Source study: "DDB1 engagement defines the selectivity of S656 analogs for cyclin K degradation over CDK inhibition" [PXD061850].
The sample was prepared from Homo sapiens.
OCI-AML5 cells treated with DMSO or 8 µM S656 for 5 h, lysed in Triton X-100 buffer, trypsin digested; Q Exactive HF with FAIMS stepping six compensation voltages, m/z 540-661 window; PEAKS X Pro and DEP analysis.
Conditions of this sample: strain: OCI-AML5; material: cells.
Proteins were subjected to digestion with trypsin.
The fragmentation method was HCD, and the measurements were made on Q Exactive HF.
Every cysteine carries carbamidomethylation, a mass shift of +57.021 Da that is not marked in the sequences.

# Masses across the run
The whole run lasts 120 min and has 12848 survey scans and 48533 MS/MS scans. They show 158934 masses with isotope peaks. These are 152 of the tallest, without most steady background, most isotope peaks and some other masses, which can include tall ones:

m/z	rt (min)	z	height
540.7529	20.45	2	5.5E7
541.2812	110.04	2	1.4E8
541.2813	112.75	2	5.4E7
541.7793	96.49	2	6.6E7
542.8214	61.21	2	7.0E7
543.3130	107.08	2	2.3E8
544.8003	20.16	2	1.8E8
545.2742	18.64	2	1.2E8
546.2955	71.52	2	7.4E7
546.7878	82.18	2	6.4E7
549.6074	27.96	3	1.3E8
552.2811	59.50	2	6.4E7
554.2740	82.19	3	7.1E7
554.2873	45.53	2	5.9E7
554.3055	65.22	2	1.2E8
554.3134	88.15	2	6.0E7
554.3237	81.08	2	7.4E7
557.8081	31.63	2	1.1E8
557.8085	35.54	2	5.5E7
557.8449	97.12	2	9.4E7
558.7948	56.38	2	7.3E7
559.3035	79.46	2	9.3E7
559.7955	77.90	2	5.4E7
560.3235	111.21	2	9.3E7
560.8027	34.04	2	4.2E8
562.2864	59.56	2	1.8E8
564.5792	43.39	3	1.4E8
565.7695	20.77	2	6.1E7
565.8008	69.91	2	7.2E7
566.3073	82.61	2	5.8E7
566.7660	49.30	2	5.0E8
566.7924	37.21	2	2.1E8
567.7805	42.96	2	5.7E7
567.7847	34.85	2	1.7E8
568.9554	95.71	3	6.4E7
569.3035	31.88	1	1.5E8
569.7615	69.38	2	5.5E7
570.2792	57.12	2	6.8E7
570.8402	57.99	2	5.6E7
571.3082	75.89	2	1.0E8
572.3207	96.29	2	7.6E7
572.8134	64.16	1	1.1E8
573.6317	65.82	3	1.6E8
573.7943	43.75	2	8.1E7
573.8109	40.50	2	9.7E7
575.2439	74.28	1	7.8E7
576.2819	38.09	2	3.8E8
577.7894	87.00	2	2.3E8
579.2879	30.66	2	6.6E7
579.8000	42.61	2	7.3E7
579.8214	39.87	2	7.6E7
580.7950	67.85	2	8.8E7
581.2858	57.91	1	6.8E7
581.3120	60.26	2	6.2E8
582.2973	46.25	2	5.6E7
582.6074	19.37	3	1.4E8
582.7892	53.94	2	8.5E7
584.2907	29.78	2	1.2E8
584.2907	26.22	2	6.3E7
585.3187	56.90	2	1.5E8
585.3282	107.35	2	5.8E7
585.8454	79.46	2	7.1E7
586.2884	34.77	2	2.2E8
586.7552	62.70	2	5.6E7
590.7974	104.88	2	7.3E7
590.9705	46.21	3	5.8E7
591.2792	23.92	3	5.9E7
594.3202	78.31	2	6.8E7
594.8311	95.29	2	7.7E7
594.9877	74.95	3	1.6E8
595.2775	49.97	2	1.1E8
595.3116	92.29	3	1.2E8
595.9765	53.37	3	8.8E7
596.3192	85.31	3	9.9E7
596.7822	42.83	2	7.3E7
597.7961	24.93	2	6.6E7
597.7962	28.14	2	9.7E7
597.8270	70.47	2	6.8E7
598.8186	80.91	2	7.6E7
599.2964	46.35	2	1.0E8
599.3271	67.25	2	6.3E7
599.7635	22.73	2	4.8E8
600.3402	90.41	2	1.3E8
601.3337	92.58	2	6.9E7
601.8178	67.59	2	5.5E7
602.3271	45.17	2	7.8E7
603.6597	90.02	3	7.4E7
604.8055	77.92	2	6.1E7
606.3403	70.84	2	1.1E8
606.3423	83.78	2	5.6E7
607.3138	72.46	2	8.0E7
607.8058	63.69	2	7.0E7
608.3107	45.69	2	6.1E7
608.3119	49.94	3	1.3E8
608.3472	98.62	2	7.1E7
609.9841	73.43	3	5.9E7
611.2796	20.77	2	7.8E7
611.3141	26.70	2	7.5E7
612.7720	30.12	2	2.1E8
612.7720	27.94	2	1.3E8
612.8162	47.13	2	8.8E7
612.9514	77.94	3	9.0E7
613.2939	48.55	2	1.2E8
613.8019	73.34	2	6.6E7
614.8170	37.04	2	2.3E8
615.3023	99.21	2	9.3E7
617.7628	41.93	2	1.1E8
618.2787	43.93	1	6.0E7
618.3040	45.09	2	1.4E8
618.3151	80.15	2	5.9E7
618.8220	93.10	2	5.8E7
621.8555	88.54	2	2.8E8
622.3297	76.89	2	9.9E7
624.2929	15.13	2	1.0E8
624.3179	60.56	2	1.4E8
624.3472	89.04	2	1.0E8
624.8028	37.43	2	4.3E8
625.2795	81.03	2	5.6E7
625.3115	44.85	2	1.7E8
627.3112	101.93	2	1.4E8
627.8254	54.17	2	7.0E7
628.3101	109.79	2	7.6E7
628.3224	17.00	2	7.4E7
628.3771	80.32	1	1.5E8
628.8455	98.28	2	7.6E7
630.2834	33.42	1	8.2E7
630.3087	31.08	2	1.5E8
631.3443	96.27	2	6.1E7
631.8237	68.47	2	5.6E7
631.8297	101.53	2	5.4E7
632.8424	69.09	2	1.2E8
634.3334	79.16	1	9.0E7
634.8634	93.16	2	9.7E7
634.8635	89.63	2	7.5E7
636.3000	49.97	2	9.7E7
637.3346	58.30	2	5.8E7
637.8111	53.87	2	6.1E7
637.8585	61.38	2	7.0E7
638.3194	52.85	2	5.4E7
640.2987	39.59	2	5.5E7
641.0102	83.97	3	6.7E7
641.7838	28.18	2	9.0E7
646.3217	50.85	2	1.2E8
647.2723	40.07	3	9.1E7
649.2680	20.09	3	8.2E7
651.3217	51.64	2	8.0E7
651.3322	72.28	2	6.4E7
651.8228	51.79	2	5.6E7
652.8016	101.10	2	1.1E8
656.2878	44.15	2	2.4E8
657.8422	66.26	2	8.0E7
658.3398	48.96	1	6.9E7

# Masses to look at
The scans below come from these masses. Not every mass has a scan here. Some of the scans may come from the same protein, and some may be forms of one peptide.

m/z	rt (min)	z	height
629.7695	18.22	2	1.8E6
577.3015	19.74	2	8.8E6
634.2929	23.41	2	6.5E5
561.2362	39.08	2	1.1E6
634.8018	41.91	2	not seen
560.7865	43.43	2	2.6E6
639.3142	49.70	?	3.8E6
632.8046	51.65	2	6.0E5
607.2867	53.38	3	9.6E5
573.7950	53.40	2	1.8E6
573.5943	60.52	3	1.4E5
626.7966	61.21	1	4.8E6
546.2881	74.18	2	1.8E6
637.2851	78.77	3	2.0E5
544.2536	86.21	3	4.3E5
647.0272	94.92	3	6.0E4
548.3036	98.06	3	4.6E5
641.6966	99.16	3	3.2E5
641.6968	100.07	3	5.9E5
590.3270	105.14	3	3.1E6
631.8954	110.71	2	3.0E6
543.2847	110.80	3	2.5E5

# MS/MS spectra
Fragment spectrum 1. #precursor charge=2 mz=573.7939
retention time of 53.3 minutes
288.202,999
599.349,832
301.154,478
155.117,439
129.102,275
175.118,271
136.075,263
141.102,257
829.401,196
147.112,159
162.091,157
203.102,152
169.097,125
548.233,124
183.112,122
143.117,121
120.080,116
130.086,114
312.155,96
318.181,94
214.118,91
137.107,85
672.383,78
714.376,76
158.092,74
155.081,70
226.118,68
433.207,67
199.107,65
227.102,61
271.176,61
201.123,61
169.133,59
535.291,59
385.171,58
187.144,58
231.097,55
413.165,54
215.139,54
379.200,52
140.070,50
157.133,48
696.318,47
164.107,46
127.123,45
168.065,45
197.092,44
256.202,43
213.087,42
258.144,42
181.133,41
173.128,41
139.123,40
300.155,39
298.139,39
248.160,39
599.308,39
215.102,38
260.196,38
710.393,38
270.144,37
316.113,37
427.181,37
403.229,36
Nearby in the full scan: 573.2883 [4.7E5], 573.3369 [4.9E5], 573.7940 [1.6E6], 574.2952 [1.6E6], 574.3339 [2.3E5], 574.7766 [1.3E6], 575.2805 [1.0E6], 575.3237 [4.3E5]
Peak assignments:
imm(Y): 136.075
y1-NH3: 158.092
a1: 162.091
y1: 175.118
int(DP): 213.087
int(VD): 215.102
y2-NH3: 271.176
y2: 288.202
b2-NH3: 301.154
int(DPV): 312.155
b2: 318.181
y3: 403.229
int(DDPV): 427.181
b3: 433.207
b4: 548.233
y5: 599.349
y6: 714.376
y7: 829.401
Interpretation: [Delta:H(2)C(2)]-YKDDPVDLR
Assignment confidence: 0.85

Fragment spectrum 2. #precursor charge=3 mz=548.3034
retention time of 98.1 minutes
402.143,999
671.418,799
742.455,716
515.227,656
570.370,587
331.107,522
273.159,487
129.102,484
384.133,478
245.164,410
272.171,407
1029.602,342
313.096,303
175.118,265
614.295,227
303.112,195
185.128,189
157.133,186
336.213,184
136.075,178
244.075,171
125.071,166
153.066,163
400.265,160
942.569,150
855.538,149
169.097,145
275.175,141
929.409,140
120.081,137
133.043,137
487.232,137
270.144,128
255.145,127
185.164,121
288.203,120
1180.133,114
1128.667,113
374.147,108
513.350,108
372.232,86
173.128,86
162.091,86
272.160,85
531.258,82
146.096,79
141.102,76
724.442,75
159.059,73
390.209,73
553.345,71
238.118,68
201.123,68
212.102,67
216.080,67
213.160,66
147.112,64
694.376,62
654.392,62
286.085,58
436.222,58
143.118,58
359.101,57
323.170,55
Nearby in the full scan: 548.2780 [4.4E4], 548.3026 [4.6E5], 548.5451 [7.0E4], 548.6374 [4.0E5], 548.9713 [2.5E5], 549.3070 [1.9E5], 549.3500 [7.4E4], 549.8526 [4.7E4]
Peak assignments:
y1: 175.118
y2: 288.203
b6: 614.295
y9: 942.569
y10: 1029.602
Interpretation: QLGMSPSQSGLLVGIR
Assignment confidence: 0.55

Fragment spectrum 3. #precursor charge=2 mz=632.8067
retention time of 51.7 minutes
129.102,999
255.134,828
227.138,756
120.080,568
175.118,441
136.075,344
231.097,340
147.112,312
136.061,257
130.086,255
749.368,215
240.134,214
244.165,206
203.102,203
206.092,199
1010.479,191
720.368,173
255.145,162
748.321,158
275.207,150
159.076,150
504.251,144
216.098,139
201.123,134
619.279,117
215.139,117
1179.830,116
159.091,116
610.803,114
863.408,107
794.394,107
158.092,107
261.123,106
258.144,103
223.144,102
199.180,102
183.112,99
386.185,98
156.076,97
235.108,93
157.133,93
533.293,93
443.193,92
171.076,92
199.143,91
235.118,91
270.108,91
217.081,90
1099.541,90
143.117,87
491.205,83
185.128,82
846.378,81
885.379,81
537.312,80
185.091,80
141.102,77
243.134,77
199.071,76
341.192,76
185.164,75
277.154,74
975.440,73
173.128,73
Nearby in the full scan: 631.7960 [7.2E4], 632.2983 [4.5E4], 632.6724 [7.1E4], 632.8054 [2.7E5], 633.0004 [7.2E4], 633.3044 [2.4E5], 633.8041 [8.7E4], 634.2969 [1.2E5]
Peak assignments:
imm(F): 120.080
y1-H2O: 129.102
y1-NH3: 130.086
y1: 147.112
a2: 227.138
b2: 255.134
y2: 275.207
y4: 533.293
y6: 749.368
y7-NH3: 846.378
y7: 863.408
y8: 1010.479
Interpretation: [Delta:H(2)C(2)]-LDFNTDEEKK
Assignment confidence: 0.85

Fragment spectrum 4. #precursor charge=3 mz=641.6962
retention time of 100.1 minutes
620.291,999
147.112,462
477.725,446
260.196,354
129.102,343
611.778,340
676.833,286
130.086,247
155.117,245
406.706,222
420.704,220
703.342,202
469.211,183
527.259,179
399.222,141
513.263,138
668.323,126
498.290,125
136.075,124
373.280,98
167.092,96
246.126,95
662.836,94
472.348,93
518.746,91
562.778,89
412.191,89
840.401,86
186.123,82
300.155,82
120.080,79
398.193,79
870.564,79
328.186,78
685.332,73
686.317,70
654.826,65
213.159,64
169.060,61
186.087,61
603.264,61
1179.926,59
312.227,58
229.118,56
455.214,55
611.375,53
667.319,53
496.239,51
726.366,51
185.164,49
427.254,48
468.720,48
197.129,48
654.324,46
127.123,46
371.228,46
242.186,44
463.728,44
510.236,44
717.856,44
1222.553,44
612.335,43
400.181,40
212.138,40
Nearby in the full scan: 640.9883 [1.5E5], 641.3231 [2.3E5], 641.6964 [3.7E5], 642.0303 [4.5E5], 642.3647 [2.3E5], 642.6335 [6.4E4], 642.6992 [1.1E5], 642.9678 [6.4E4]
Peak assignments:
a1: 127.123
y1-H2O: 129.102
y1-NH3: 130.086
y1: 147.112
b1: 155.117
int(LV-CO): 185.164
b2: 212.138
int(LV): 213.159
int(DL): 229.118
y2-H2O: 242.186
y2: 260.196
int(ADL): 300.155
int(LVV): 312.227
int(DLV): 328.186
y3: 373.280
int(VADL): 399.222
int(NVAD): 400.181
b8-NH3(2+): 412.191
b8(2+): 420.704
int(DLVV): 427.254
b9-H2O(2+): 468.720
b9-NH3(2+): 469.211
y4: 472.348
b9(2+): 477.725
b10-NH3(2+): 518.746
b10(2+): 527.259
b11(2+): 562.778
b12-NH3(2+): 611.778
b12(2+): 620.291
b13-NH3(2+): 668.323
b13(2+): 676.833
b7-H2O: 685.332
b7-NH3: 686.317
b7: 703.342
b14-NH3(2+): 717.856
b14(2+): 726.366
b8: 840.401
y8: 870.564
b12-NH3: 1222.553
Interpretation: [Delta:H(2)C(2)]-KGTMTTGHNVADLVVILK
Assignment confidence: 0.85

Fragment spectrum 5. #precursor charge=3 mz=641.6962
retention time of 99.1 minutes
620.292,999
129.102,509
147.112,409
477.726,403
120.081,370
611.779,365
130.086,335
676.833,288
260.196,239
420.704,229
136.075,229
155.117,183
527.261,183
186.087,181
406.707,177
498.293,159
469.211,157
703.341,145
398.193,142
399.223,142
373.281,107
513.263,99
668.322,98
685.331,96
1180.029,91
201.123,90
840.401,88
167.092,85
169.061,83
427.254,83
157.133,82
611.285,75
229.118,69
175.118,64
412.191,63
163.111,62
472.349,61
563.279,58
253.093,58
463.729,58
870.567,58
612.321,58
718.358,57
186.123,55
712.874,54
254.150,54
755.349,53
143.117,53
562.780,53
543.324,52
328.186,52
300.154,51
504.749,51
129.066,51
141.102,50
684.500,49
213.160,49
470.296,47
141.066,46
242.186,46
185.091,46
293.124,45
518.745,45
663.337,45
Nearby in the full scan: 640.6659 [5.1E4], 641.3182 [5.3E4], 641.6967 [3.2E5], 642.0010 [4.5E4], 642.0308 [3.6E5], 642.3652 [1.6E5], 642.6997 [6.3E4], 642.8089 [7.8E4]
The same precursor as scan 4. The peaks in common include that scan's b11(2+), b12(2+), b13(2+), y1, y2, y3, y4 and y8.
Peak assignments:
y1-H2O: 129.102
y1-NH3: 130.086
y1: 147.112
b1: 155.117
int(DL-CO): 201.123
int(LV): 213.160
int(DL): 229.118
y2-H2O: 242.186
y2: 260.196
int(ADL): 300.154
int(DLV): 328.186
y3: 373.281
int(VADL): 399.223
b8-NH3(2+): 412.191
b8(2+): 420.704
int(DLVV): 427.254
b9-NH3(2+): 469.211
y4: 472.349
b9(2+): 477.726
b10-NH3(2+): 518.745
b10(2+): 527.261
b11(2+): 562.780
b11(2+)+i: 563.279
b12-H2O(2+): 611.285
b12-NH3(2+): 611.779
b12(2+): 620.292
b13-NH3(2+): 668.322
b13(2+): 676.833
y6: 684.500
b7-H2O: 685.331
b7: 703.341
b8: 840.401
y8: 870.567
Interpretation: [Delta:H(2)C(2)]-KGTMTTGHNVADLVVILK
Assignment confidence: 0.75

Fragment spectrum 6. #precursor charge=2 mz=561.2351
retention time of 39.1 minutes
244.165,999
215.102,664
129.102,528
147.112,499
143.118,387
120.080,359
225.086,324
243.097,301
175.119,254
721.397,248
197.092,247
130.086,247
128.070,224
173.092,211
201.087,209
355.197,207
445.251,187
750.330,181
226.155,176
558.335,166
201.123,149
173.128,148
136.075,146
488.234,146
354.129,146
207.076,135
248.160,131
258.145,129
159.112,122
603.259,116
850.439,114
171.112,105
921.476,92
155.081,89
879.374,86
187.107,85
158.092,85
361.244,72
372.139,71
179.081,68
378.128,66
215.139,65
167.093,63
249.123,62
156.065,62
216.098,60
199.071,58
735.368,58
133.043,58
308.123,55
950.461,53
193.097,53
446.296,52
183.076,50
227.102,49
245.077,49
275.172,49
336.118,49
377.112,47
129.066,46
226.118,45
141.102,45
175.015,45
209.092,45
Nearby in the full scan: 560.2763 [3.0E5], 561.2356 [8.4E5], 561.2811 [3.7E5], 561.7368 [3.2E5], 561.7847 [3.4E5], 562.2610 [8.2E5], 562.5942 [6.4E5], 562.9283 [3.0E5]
Peak assignments:
imm(F): 120.080
a1: 128.070
y1-H2O: 129.102
y1-NH3: 130.086
y1: 147.112
b1: 156.065
int(EP-H2O): 209.092
a2: 215.102
b2-H2O: 225.086
y2-H2O: 226.155
int(EP): 227.102
b2: 243.097
y2: 244.165
int(DE): 245.077
b3-H2O: 354.129
y3-H2O: 355.197
b3: 372.139
int(FDD): 378.128
y4: 488.234
y5: 603.259
y6: 750.330
y7: 879.374
Interpretation: [Delta:H(2)C(2)]-ESEFDDEPK
Assignment confidence: 0.90

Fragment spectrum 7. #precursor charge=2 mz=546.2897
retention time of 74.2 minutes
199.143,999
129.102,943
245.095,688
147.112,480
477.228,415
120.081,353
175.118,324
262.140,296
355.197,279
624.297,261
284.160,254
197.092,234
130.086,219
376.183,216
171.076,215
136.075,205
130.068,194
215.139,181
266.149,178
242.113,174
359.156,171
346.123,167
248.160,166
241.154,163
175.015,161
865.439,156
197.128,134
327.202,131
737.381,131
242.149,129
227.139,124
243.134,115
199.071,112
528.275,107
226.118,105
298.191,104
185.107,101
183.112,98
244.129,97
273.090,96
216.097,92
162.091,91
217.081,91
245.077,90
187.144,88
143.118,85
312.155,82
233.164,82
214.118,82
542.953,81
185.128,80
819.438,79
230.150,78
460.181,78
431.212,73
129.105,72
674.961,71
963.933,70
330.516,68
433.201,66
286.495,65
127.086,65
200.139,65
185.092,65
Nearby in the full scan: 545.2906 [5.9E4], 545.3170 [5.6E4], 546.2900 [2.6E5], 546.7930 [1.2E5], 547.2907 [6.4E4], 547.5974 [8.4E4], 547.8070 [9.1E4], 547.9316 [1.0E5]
Peak assignments:
imm(F): 120.081
y1-H2O: 129.102
y1-NH3: 130.086
y1: 147.112
int(AL): 185.128
a2: 199.143
int(TN): 216.097
b2: 227.139
int(GAL): 242.149
y2-H2O: 244.129
y2: 262.140
b3-H2O: 266.149
b3: 284.160
a4: 327.202
b4: 355.197
y3-NH3: 359.156
y3: 376.183
y4: 477.228
y5: 624.297
y6: 737.381
y8: 865.439
Interpretation: [Delta:H(2)C(2)]-ISGALFTNDK
Assignment confidence: 0.90

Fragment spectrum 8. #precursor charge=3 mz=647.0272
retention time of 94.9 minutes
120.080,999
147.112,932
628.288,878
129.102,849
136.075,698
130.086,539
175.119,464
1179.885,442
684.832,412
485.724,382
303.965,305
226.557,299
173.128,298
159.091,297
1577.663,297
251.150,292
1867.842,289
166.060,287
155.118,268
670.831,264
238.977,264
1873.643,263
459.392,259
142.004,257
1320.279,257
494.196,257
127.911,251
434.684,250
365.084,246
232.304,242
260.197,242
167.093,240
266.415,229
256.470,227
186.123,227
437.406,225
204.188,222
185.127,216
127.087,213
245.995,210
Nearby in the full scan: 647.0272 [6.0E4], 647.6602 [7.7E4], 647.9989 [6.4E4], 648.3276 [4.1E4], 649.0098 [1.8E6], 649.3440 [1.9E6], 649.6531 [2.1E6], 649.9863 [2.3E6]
Peak assignments:
y1-H2O: 129.102
y1-NH3: 130.086
y1: 147.112
b1: 155.118
y2: 260.197
b9(2+): 485.724
b12(2+): 628.288
b13(2+): 684.832
Interpretation: [Delta:H(2)C(2)]-KGTM[Oxidation]TTGHNVADLVVILK
Assignment confidence: 0.35

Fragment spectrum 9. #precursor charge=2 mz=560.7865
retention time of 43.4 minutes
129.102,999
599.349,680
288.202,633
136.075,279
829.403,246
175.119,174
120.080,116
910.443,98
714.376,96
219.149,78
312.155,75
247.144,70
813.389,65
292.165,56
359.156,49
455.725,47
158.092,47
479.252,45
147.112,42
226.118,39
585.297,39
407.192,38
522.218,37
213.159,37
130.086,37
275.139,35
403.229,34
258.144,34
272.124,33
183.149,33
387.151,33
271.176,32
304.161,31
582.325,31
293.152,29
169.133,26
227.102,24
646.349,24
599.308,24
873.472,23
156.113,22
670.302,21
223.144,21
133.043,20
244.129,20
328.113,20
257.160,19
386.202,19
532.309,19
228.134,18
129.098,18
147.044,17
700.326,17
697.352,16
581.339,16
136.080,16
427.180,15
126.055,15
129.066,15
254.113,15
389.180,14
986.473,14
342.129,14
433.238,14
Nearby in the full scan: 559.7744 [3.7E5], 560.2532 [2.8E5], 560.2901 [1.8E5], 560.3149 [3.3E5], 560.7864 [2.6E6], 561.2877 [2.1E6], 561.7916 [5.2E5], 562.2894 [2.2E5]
Against scan 1, this peptide measures about 26.01 Da lighter. Recurring here: that scan's y1, y2, y3, y5, y6 and y7. Shifted by that mass: that scan's b2 to 292.165, b3 to 407.192, b4 to 522.218.
Peak assignments:
imm(Y): 136.075
y1-NH3: 158.092
y1: 175.119
int(KD): 244.129
y2-NH3: 271.176
b2-NH3: 275.139
y2: 288.202
b2: 292.165
int(DPV): 312.155
int(DDP): 328.113
int(KDD): 359.156
y3-NH3: 386.202
b3-H2O: 389.180
y3: 403.229
b3: 407.192
int(DDPV): 427.180
y8(2+): 479.252
b4: 522.218
y5-H2O: 581.339
y5-NH3: 582.325
y5: 599.349
y6-NH3: 697.352
b6-H2O: 700.326
y6: 714.376
y7: 829.403
Interpretation: YKDDPVDLR
Assignment confidence: 0.99
Looks chimeric with: FVVQNVSAQK, charge 2, m/z 560.31; its peaks: y1 147.112, b2 247.144, y4 433.238, y5 532.309, y6 646.349, y8 873.472

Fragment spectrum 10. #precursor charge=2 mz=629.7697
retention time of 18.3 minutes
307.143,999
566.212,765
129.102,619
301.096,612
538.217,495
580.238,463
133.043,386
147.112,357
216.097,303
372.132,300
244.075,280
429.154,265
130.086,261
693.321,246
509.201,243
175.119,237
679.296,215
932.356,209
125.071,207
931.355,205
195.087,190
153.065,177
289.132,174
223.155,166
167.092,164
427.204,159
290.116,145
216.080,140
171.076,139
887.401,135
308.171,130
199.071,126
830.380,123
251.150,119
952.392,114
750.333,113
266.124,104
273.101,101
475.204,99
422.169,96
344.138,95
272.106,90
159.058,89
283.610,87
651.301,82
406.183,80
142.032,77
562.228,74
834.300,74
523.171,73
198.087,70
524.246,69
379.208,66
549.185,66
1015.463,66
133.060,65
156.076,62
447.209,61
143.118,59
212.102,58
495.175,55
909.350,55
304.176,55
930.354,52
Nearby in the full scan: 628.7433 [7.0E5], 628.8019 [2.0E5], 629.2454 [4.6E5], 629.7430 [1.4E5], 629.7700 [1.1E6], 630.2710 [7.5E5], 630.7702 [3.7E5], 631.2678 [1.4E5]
Peak assignments:
y1-H2O: 129.102
y1-NH3: 130.086
imm(C(cam)): 133.043
y1: 147.112
a1: 159.058
int(GH-CO): 167.092
int(GH): 195.087
a2: 216.080
int(HI-CO): 223.155
b2: 244.075
int(HI): 251.150
int(AGH): 266.124
a3: 273.101
b6(2+): 283.610
y2-H2O: 289.132
y2-NH3: 290.116
b3: 301.096
y2: 307.143
int(GHI): 308.171
a4: 344.138
b4: 372.132
int(AGHI): 379.208
y3: 422.169
b5: 429.154
y4: 509.201
a6: 538.217
y5-H2O: 562.228
b6: 566.212
y5: 580.238
a7: 651.301
b7: 679.296
y6: 693.321
b8: 750.333
y7: 830.380
y8: 887.401
b10: 952.392
y10: 1015.463
Interpretation: [Delta:H(2)C(2)]-CGGAGHIASDCK
Assignment confidence: 0.90

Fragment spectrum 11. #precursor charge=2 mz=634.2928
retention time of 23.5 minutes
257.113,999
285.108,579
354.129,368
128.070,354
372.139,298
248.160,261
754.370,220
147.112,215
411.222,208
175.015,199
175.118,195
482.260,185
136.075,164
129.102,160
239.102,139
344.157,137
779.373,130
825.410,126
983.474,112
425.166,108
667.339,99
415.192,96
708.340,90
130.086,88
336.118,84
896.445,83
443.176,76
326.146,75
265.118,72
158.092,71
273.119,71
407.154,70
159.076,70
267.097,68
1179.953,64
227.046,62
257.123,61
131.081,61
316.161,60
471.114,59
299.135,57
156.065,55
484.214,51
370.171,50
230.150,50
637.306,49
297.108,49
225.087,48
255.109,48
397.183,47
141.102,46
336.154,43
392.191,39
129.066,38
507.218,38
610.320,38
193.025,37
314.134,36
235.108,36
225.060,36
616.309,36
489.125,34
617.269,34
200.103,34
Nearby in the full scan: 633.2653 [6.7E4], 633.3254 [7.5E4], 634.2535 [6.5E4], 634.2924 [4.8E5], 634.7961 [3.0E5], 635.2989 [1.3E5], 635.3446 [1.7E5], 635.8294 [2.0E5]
Peak assignments:
a1: 128.070
int(GA): 129.066
y1-H2O: 129.102
y1-NH3: 130.086
int(SA-CO): 131.081
imm(Y): 136.075
y1: 147.112
b1: 156.065
int(SA): 159.076
int(GAA): 200.103
y2-H2O: 230.150
int(AY): 235.108
y2: 248.160
a2: 257.113
int(GGAA): 257.123
int(YT): 265.118
b2-H2O: 267.097
int(ASGG): 273.119
b2: 285.108
int(AYT): 336.154
b3-H2O: 354.129
b3: 372.139
y3: 411.222
b4-H2O: 425.166
b4: 443.176
y4: 482.260
y6: 610.320
y7: 667.339
y8: 754.370
y9: 825.410
y10: 896.445
y11: 983.474
Interpretation: [Delta:H(2)C(2)]-EESAASGGAAYTK
Assignment confidence: 0.90

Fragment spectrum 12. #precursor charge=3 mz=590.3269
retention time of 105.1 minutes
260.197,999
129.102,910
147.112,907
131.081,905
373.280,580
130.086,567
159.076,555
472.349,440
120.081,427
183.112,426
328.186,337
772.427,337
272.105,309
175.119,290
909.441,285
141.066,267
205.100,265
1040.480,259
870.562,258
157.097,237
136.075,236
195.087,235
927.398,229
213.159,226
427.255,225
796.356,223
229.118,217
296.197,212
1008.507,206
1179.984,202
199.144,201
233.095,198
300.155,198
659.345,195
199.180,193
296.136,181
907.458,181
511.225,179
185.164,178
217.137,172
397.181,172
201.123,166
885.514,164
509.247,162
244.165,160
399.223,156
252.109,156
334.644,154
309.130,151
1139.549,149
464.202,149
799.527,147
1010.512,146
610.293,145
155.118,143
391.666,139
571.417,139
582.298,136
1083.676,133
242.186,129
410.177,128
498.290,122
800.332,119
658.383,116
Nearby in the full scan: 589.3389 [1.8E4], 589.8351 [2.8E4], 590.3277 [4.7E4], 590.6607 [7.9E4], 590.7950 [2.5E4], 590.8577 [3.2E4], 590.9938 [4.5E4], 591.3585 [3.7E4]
Compared with scan 4, the neutral mass is about 154.11 Da lighter. Recurring here: scan 4's y1, y2, y3, y4 and y8.
Peak assignments:
y1-H2O: 129.102
y1-NH3: 130.086
a2: 131.081
b2-H2O: 141.066
y1: 147.112
b2: 159.076
y2-H2O: 242.186
y2: 260.197
b3-H2O: 272.105
int(TGH): 296.136
int(ADL): 300.155
int(GHN): 309.130
int(DLV): 328.186
b7-H2O(2+): 334.644
y3: 373.280
b8-H2O(2+): 391.666
int(TTGH): 397.181
int(VADL): 399.223
int(TGHN): 410.177
int(DLVV): 427.255
y4: 472.349
y5: 571.417
y7: 799.527
b8: 800.332
y8: 870.562
y10: 1083.676
Interpretation: GTMTTGHNVADLVVILK
Assignment confidence: 0.99

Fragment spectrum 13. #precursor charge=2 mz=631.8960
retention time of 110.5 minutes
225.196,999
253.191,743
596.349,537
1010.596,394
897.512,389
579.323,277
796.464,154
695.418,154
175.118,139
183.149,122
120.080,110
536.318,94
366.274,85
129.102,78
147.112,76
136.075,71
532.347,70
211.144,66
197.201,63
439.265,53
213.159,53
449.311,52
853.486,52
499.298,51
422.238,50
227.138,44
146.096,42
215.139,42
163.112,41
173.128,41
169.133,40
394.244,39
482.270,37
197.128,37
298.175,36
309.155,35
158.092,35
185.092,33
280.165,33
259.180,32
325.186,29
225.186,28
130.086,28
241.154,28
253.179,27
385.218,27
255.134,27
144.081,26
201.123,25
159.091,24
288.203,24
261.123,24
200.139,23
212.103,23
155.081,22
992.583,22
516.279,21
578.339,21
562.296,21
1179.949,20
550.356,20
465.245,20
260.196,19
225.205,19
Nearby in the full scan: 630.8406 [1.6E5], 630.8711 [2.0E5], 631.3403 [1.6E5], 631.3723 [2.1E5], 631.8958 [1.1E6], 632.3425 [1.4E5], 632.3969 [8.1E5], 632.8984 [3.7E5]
Peak assignments:
y1-NH3: 158.092
int(VP-CO): 169.133
int(TV-CO): 173.128
y1: 175.118
int(VP): 197.128
int(TV): 201.123
int(PN): 212.103
int(IT): 215.139
a2: 225.196
b2: 253.191
int(TVP-H2O): 280.165
y2: 288.203
int(TVP): 298.175
int(PPN): 309.155
int(PNL): 325.186
b3: 366.274
y3-NH3: 385.218
int(PPNL): 422.238
b4-H2O: 449.311
y4-NH3: 482.270
y4: 499.298
b5-H2O: 550.356
y5-NH3: 579.323
y5: 596.349
y6: 695.418
y7: 796.464
y8: 897.512
y9-H2O: 992.583
y9: 1010.596
Interpretation: [Delta:H(2)C(2)]-ILITTVPPNLR
Assignment confidence: 0.85

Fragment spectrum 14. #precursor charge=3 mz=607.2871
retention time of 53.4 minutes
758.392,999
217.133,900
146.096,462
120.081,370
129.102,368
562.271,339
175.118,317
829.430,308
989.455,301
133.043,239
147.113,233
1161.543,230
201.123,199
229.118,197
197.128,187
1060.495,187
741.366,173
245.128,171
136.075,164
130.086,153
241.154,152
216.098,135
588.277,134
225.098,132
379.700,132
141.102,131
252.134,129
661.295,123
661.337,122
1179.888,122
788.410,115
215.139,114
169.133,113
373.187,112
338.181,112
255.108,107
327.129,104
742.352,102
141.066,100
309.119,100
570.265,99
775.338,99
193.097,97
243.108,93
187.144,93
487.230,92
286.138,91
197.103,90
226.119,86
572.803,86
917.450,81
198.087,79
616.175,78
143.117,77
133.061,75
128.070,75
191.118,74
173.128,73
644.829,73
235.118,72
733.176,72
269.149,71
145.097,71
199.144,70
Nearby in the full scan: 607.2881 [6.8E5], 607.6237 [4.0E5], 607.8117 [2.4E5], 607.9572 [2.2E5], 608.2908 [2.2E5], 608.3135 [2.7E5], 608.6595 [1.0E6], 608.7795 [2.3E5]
Peak assignments:
imm(F): 120.081
imm(C(cam)): 133.043
imm(Y): 136.075
int(PV-CO): 169.133
y1: 175.118
int(SH-CO): 197.103
int(PV): 197.128
int(NT-H2O): 198.087
int(NT): 216.098
a2: 217.133
int(SH): 225.098
int(QN): 243.108
b2: 245.128
y2: 338.181
b3: 373.187
y6(2+): 379.700
b4: 487.230
y4: 562.271
b5-H2O: 570.265
b5: 588.277
y5: 661.337
y6-NH3: 741.366
b7-H2O: 742.352
y6: 758.392
y7: 829.430
y8: 989.455
y9: 1060.495
y10: 1161.543
Interpretation: [Delta:H(2)C(2)]-AFQNTATACAPVSHYR
Assignment confidence: 0.85

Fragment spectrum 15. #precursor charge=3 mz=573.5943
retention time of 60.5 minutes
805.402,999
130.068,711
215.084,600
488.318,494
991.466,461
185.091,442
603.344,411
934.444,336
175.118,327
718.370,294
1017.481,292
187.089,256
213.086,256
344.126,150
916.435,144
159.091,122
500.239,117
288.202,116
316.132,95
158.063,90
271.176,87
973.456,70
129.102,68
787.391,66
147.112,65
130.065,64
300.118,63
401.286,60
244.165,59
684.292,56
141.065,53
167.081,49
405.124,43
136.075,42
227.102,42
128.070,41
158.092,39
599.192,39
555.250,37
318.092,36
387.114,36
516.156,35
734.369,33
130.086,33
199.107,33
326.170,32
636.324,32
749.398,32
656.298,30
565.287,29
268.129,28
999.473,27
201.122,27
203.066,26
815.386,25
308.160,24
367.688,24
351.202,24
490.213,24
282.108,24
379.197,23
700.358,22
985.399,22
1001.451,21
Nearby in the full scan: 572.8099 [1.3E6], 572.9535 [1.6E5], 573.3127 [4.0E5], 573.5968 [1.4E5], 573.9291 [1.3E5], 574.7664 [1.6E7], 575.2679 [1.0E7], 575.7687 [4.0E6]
Peak assignments:
y1-H2O: 129.102
y1-NH3: 130.086
imm(Y): 136.075
b1: 141.065
y1: 147.112
imm(W): 159.091
y2: 244.165
y6(2+): 367.688
b4: 555.250
a5: 656.298
b5: 684.292
y6: 734.369
b7: 985.399
Interpretation: [Delta:H(2)C(2)]-NREEEWDPEYTPK
Assignment confidence: 0.30

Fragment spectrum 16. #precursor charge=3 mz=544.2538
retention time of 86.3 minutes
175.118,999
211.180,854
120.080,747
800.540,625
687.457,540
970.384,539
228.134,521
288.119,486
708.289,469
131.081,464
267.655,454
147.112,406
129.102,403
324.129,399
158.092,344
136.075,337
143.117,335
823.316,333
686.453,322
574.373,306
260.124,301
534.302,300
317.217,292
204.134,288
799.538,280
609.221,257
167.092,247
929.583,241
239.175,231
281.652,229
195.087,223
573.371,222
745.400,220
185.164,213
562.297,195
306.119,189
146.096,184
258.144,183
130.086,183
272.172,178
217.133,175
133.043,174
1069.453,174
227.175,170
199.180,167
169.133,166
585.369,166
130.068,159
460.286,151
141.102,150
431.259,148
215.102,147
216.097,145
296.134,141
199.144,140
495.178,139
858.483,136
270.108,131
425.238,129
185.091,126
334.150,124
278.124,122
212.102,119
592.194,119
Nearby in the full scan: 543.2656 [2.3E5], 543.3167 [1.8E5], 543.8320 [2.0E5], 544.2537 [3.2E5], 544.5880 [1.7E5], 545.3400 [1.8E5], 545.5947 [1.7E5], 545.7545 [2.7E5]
Peak assignments:
imm(F): 120.080
imm(C(cam)): 133.043
y1-NH3: 158.092
y1: 175.118
a2: 211.180
b2: 239.175
b5(2+): 281.652
int(EGH-H2O): 306.119
int(EGH): 324.129
b4: 425.238
y3: 495.178
a5: 534.302
b5: 562.297
y4-NH3: 592.194
y4: 609.221
y5: 708.289
y6: 823.316
y7: 970.384
y8: 1069.453
Interpretation: [Delta:H(2)C(2)]-VLEGHVFDVNCCR
Assignment confidence: 0.90

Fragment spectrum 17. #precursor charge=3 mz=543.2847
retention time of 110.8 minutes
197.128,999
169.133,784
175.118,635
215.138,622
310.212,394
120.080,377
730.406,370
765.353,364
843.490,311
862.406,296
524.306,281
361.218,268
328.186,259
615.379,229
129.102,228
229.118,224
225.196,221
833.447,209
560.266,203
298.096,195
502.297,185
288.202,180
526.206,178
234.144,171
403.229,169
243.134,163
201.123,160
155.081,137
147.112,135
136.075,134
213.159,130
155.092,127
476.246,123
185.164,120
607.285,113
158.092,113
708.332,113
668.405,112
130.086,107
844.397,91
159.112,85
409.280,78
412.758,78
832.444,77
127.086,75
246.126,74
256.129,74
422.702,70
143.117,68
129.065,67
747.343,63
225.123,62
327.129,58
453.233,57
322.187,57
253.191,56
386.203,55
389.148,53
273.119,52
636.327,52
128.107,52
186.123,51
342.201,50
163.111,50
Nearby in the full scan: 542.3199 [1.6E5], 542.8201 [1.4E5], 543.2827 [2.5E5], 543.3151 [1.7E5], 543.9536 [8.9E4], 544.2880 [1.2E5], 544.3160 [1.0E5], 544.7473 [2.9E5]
Peak assignments:
int(PG-CO): 127.086
int(PG): 155.081
y1-NH3: 158.092
a2: 169.133
y1: 175.118
int(VL-CO): 185.164
b2: 197.128
int(DL-CO): 201.123
int(VL): 213.159
int(LE-CO): 215.138
int(LE-H2O): 225.123
int(DL): 229.118
int(LE): 243.134
int(PGT): 256.129
b3: 310.212
int(LVD): 328.186
y3: 361.218
b4: 409.280
y8-H2O(2+): 422.702
y4: 476.246
b5: 524.306
y5: 607.285
y6: 708.332
y7-H2O: 747.343
y7: 765.353
y8-H2O: 844.397
y8: 862.406
Interpretation: [Delta:H(2)C(2)]-AVLVDLEPGTMDSVR
Assignment confidence: 0.90

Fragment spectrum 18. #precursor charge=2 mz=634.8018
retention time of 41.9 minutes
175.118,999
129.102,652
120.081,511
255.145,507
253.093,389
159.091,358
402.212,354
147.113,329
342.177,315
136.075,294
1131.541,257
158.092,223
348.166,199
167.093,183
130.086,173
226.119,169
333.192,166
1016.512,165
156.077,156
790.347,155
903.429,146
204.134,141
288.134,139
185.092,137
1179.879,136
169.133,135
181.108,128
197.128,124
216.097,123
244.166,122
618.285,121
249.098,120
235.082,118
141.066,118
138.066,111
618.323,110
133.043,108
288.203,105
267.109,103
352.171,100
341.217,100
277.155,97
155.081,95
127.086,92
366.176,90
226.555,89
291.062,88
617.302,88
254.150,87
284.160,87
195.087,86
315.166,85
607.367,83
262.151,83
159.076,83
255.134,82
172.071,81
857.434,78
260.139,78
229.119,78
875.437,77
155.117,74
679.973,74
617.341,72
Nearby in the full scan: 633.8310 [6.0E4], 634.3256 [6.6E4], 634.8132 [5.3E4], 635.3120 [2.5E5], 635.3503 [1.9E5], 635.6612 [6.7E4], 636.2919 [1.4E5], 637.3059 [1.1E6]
Peak assignments:
imm(Y): 136.075
y1-NH3: 158.092
y1: 175.118
b2-H2O: 235.082
b2: 253.093
b3-H2O: 348.166
y3-NH3: 352.171
b3: 366.176
y6: 790.347
y7: 903.429
y8: 1016.512
y9: 1131.541
Interpretation: HDLIEEYHGR
Assignment confidence: 0.99

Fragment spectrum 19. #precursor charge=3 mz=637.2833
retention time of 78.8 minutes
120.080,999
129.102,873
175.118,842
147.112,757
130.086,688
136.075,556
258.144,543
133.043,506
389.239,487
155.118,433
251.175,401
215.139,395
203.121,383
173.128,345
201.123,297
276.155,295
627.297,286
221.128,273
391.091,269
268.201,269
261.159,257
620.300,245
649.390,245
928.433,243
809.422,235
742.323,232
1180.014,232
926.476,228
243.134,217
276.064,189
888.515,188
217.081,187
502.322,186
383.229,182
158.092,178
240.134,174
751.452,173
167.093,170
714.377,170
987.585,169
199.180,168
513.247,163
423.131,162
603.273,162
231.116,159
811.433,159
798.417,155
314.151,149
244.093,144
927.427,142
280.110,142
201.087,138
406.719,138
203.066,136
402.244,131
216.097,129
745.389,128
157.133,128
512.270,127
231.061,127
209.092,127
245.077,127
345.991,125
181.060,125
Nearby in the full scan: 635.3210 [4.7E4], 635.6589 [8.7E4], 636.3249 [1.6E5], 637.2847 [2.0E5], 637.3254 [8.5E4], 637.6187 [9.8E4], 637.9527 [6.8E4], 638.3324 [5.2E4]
Peak assignments:
imm(F): 120.080
y1-H2O: 129.102
y1-NH3: 130.086
imm(C(cam)): 133.043
y1: 147.112
b2-NH3: 251.175
y2-H2O: 258.144
b2: 268.201
y2: 276.155
b5(2+): 314.151
b3: 383.229
y3: 389.239
int(DDC): 391.091
int(DCF): 423.131
y4: 502.322
b4: 512.270
b5: 627.297
y5: 649.390
b6: 742.323
y6: 809.422
Interpretation: [Delta:H(2)C(2)]-LKDEDDEDDCFILEK
Assignment confidence: 0.90

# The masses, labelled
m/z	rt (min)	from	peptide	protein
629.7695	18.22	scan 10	[Delta:H(2)C(2)]-CGGAGHIASDCK	SF1
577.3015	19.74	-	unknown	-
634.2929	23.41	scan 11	[Delta:H(2)C(2)]-EESAASGGAAYTK	THRAP3
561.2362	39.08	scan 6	[Delta:H(2)C(2)]-ESEFDDEPK	THRAP3
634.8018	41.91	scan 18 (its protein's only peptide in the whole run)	HDLIEEYHGR	TRPM2 (rests on one peptide)
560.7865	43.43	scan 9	YKDDPVDLR	THRAP3
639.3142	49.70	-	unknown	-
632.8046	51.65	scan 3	[Delta:H(2)C(2)]-LDFNTDEEKK	MTREX
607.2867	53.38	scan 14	[Delta:H(2)C(2)]-AFQNTATACAPVSHYR	PHAX
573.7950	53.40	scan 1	[Delta:H(2)C(2)]-YKDDPVDLR	THRAP3
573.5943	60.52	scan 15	[Delta:H(2)C(2)]-NREEEWDPEYTPK (only a guess)	THRAP3, if the peptide is right
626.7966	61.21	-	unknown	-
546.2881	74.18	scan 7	[Delta:H(2)C(2)]-ISGALFTNDK	SMCHD1
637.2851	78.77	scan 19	[Delta:H(2)C(2)]-LKDEDDEDDCFILEK	SMCHD1
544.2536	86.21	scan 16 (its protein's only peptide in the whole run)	[Delta:H(2)C(2)]-VLEGHVFDVNCCR	PAAF1 (rests on one peptide)
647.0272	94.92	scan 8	[Delta:H(2)C(2)]-KGTM[Oxidation]TTGHNVADLVVILK (only a guess)	ILF2, if the peptide is right
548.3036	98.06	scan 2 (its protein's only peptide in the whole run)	QLGMSPSQSGLLVGIR (uncertain)	MFSD6, if the peptide is right (rests on one peptide)
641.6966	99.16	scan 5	[Delta:H(2)C(2)]-KGTMTTGHNVADLVVILK (uncertain)	ILF2, if the peptide is right
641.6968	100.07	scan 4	[Delta:H(2)C(2)]-KGTMTTGHNVADLVVILK	ILF2
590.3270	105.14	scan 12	GTMTTGHNVADLVVILK	ILF2
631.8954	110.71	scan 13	[Delta:H(2)C(2)]-ILITTVPPNLR	ILF2
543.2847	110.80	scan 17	[Delta:H(2)C(2)]-AVLVDLEPGTMDSVR	TUBB4B (or a close relative)

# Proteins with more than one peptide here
- Scans 1, 6, 9 and 11: 3 peptides of Thyroid hormone receptor-associated protein 3 (THRAP3, Q9Y2W1). These scans cover residues 334-346, 443-451 and 710-718 of its 955 residues. Scan 15 may belong here too.
- Scans 4, 12 and 13: 3 peptides of Interleukin enhancer-binding factor 2 (ILF2, Q12905). These scans cover residues 110-127 and 175-185 of its 390 residues. Scans 5 and 8 may belong here too.
- Scans 7 and 19: 2 peptides of Structural maintenance of chromosomes flexible hinge domain-containing protein 1 (SMCHD1, A6NHR9). These scans cover residues 449-463 and 509-518 of its 2005 residues.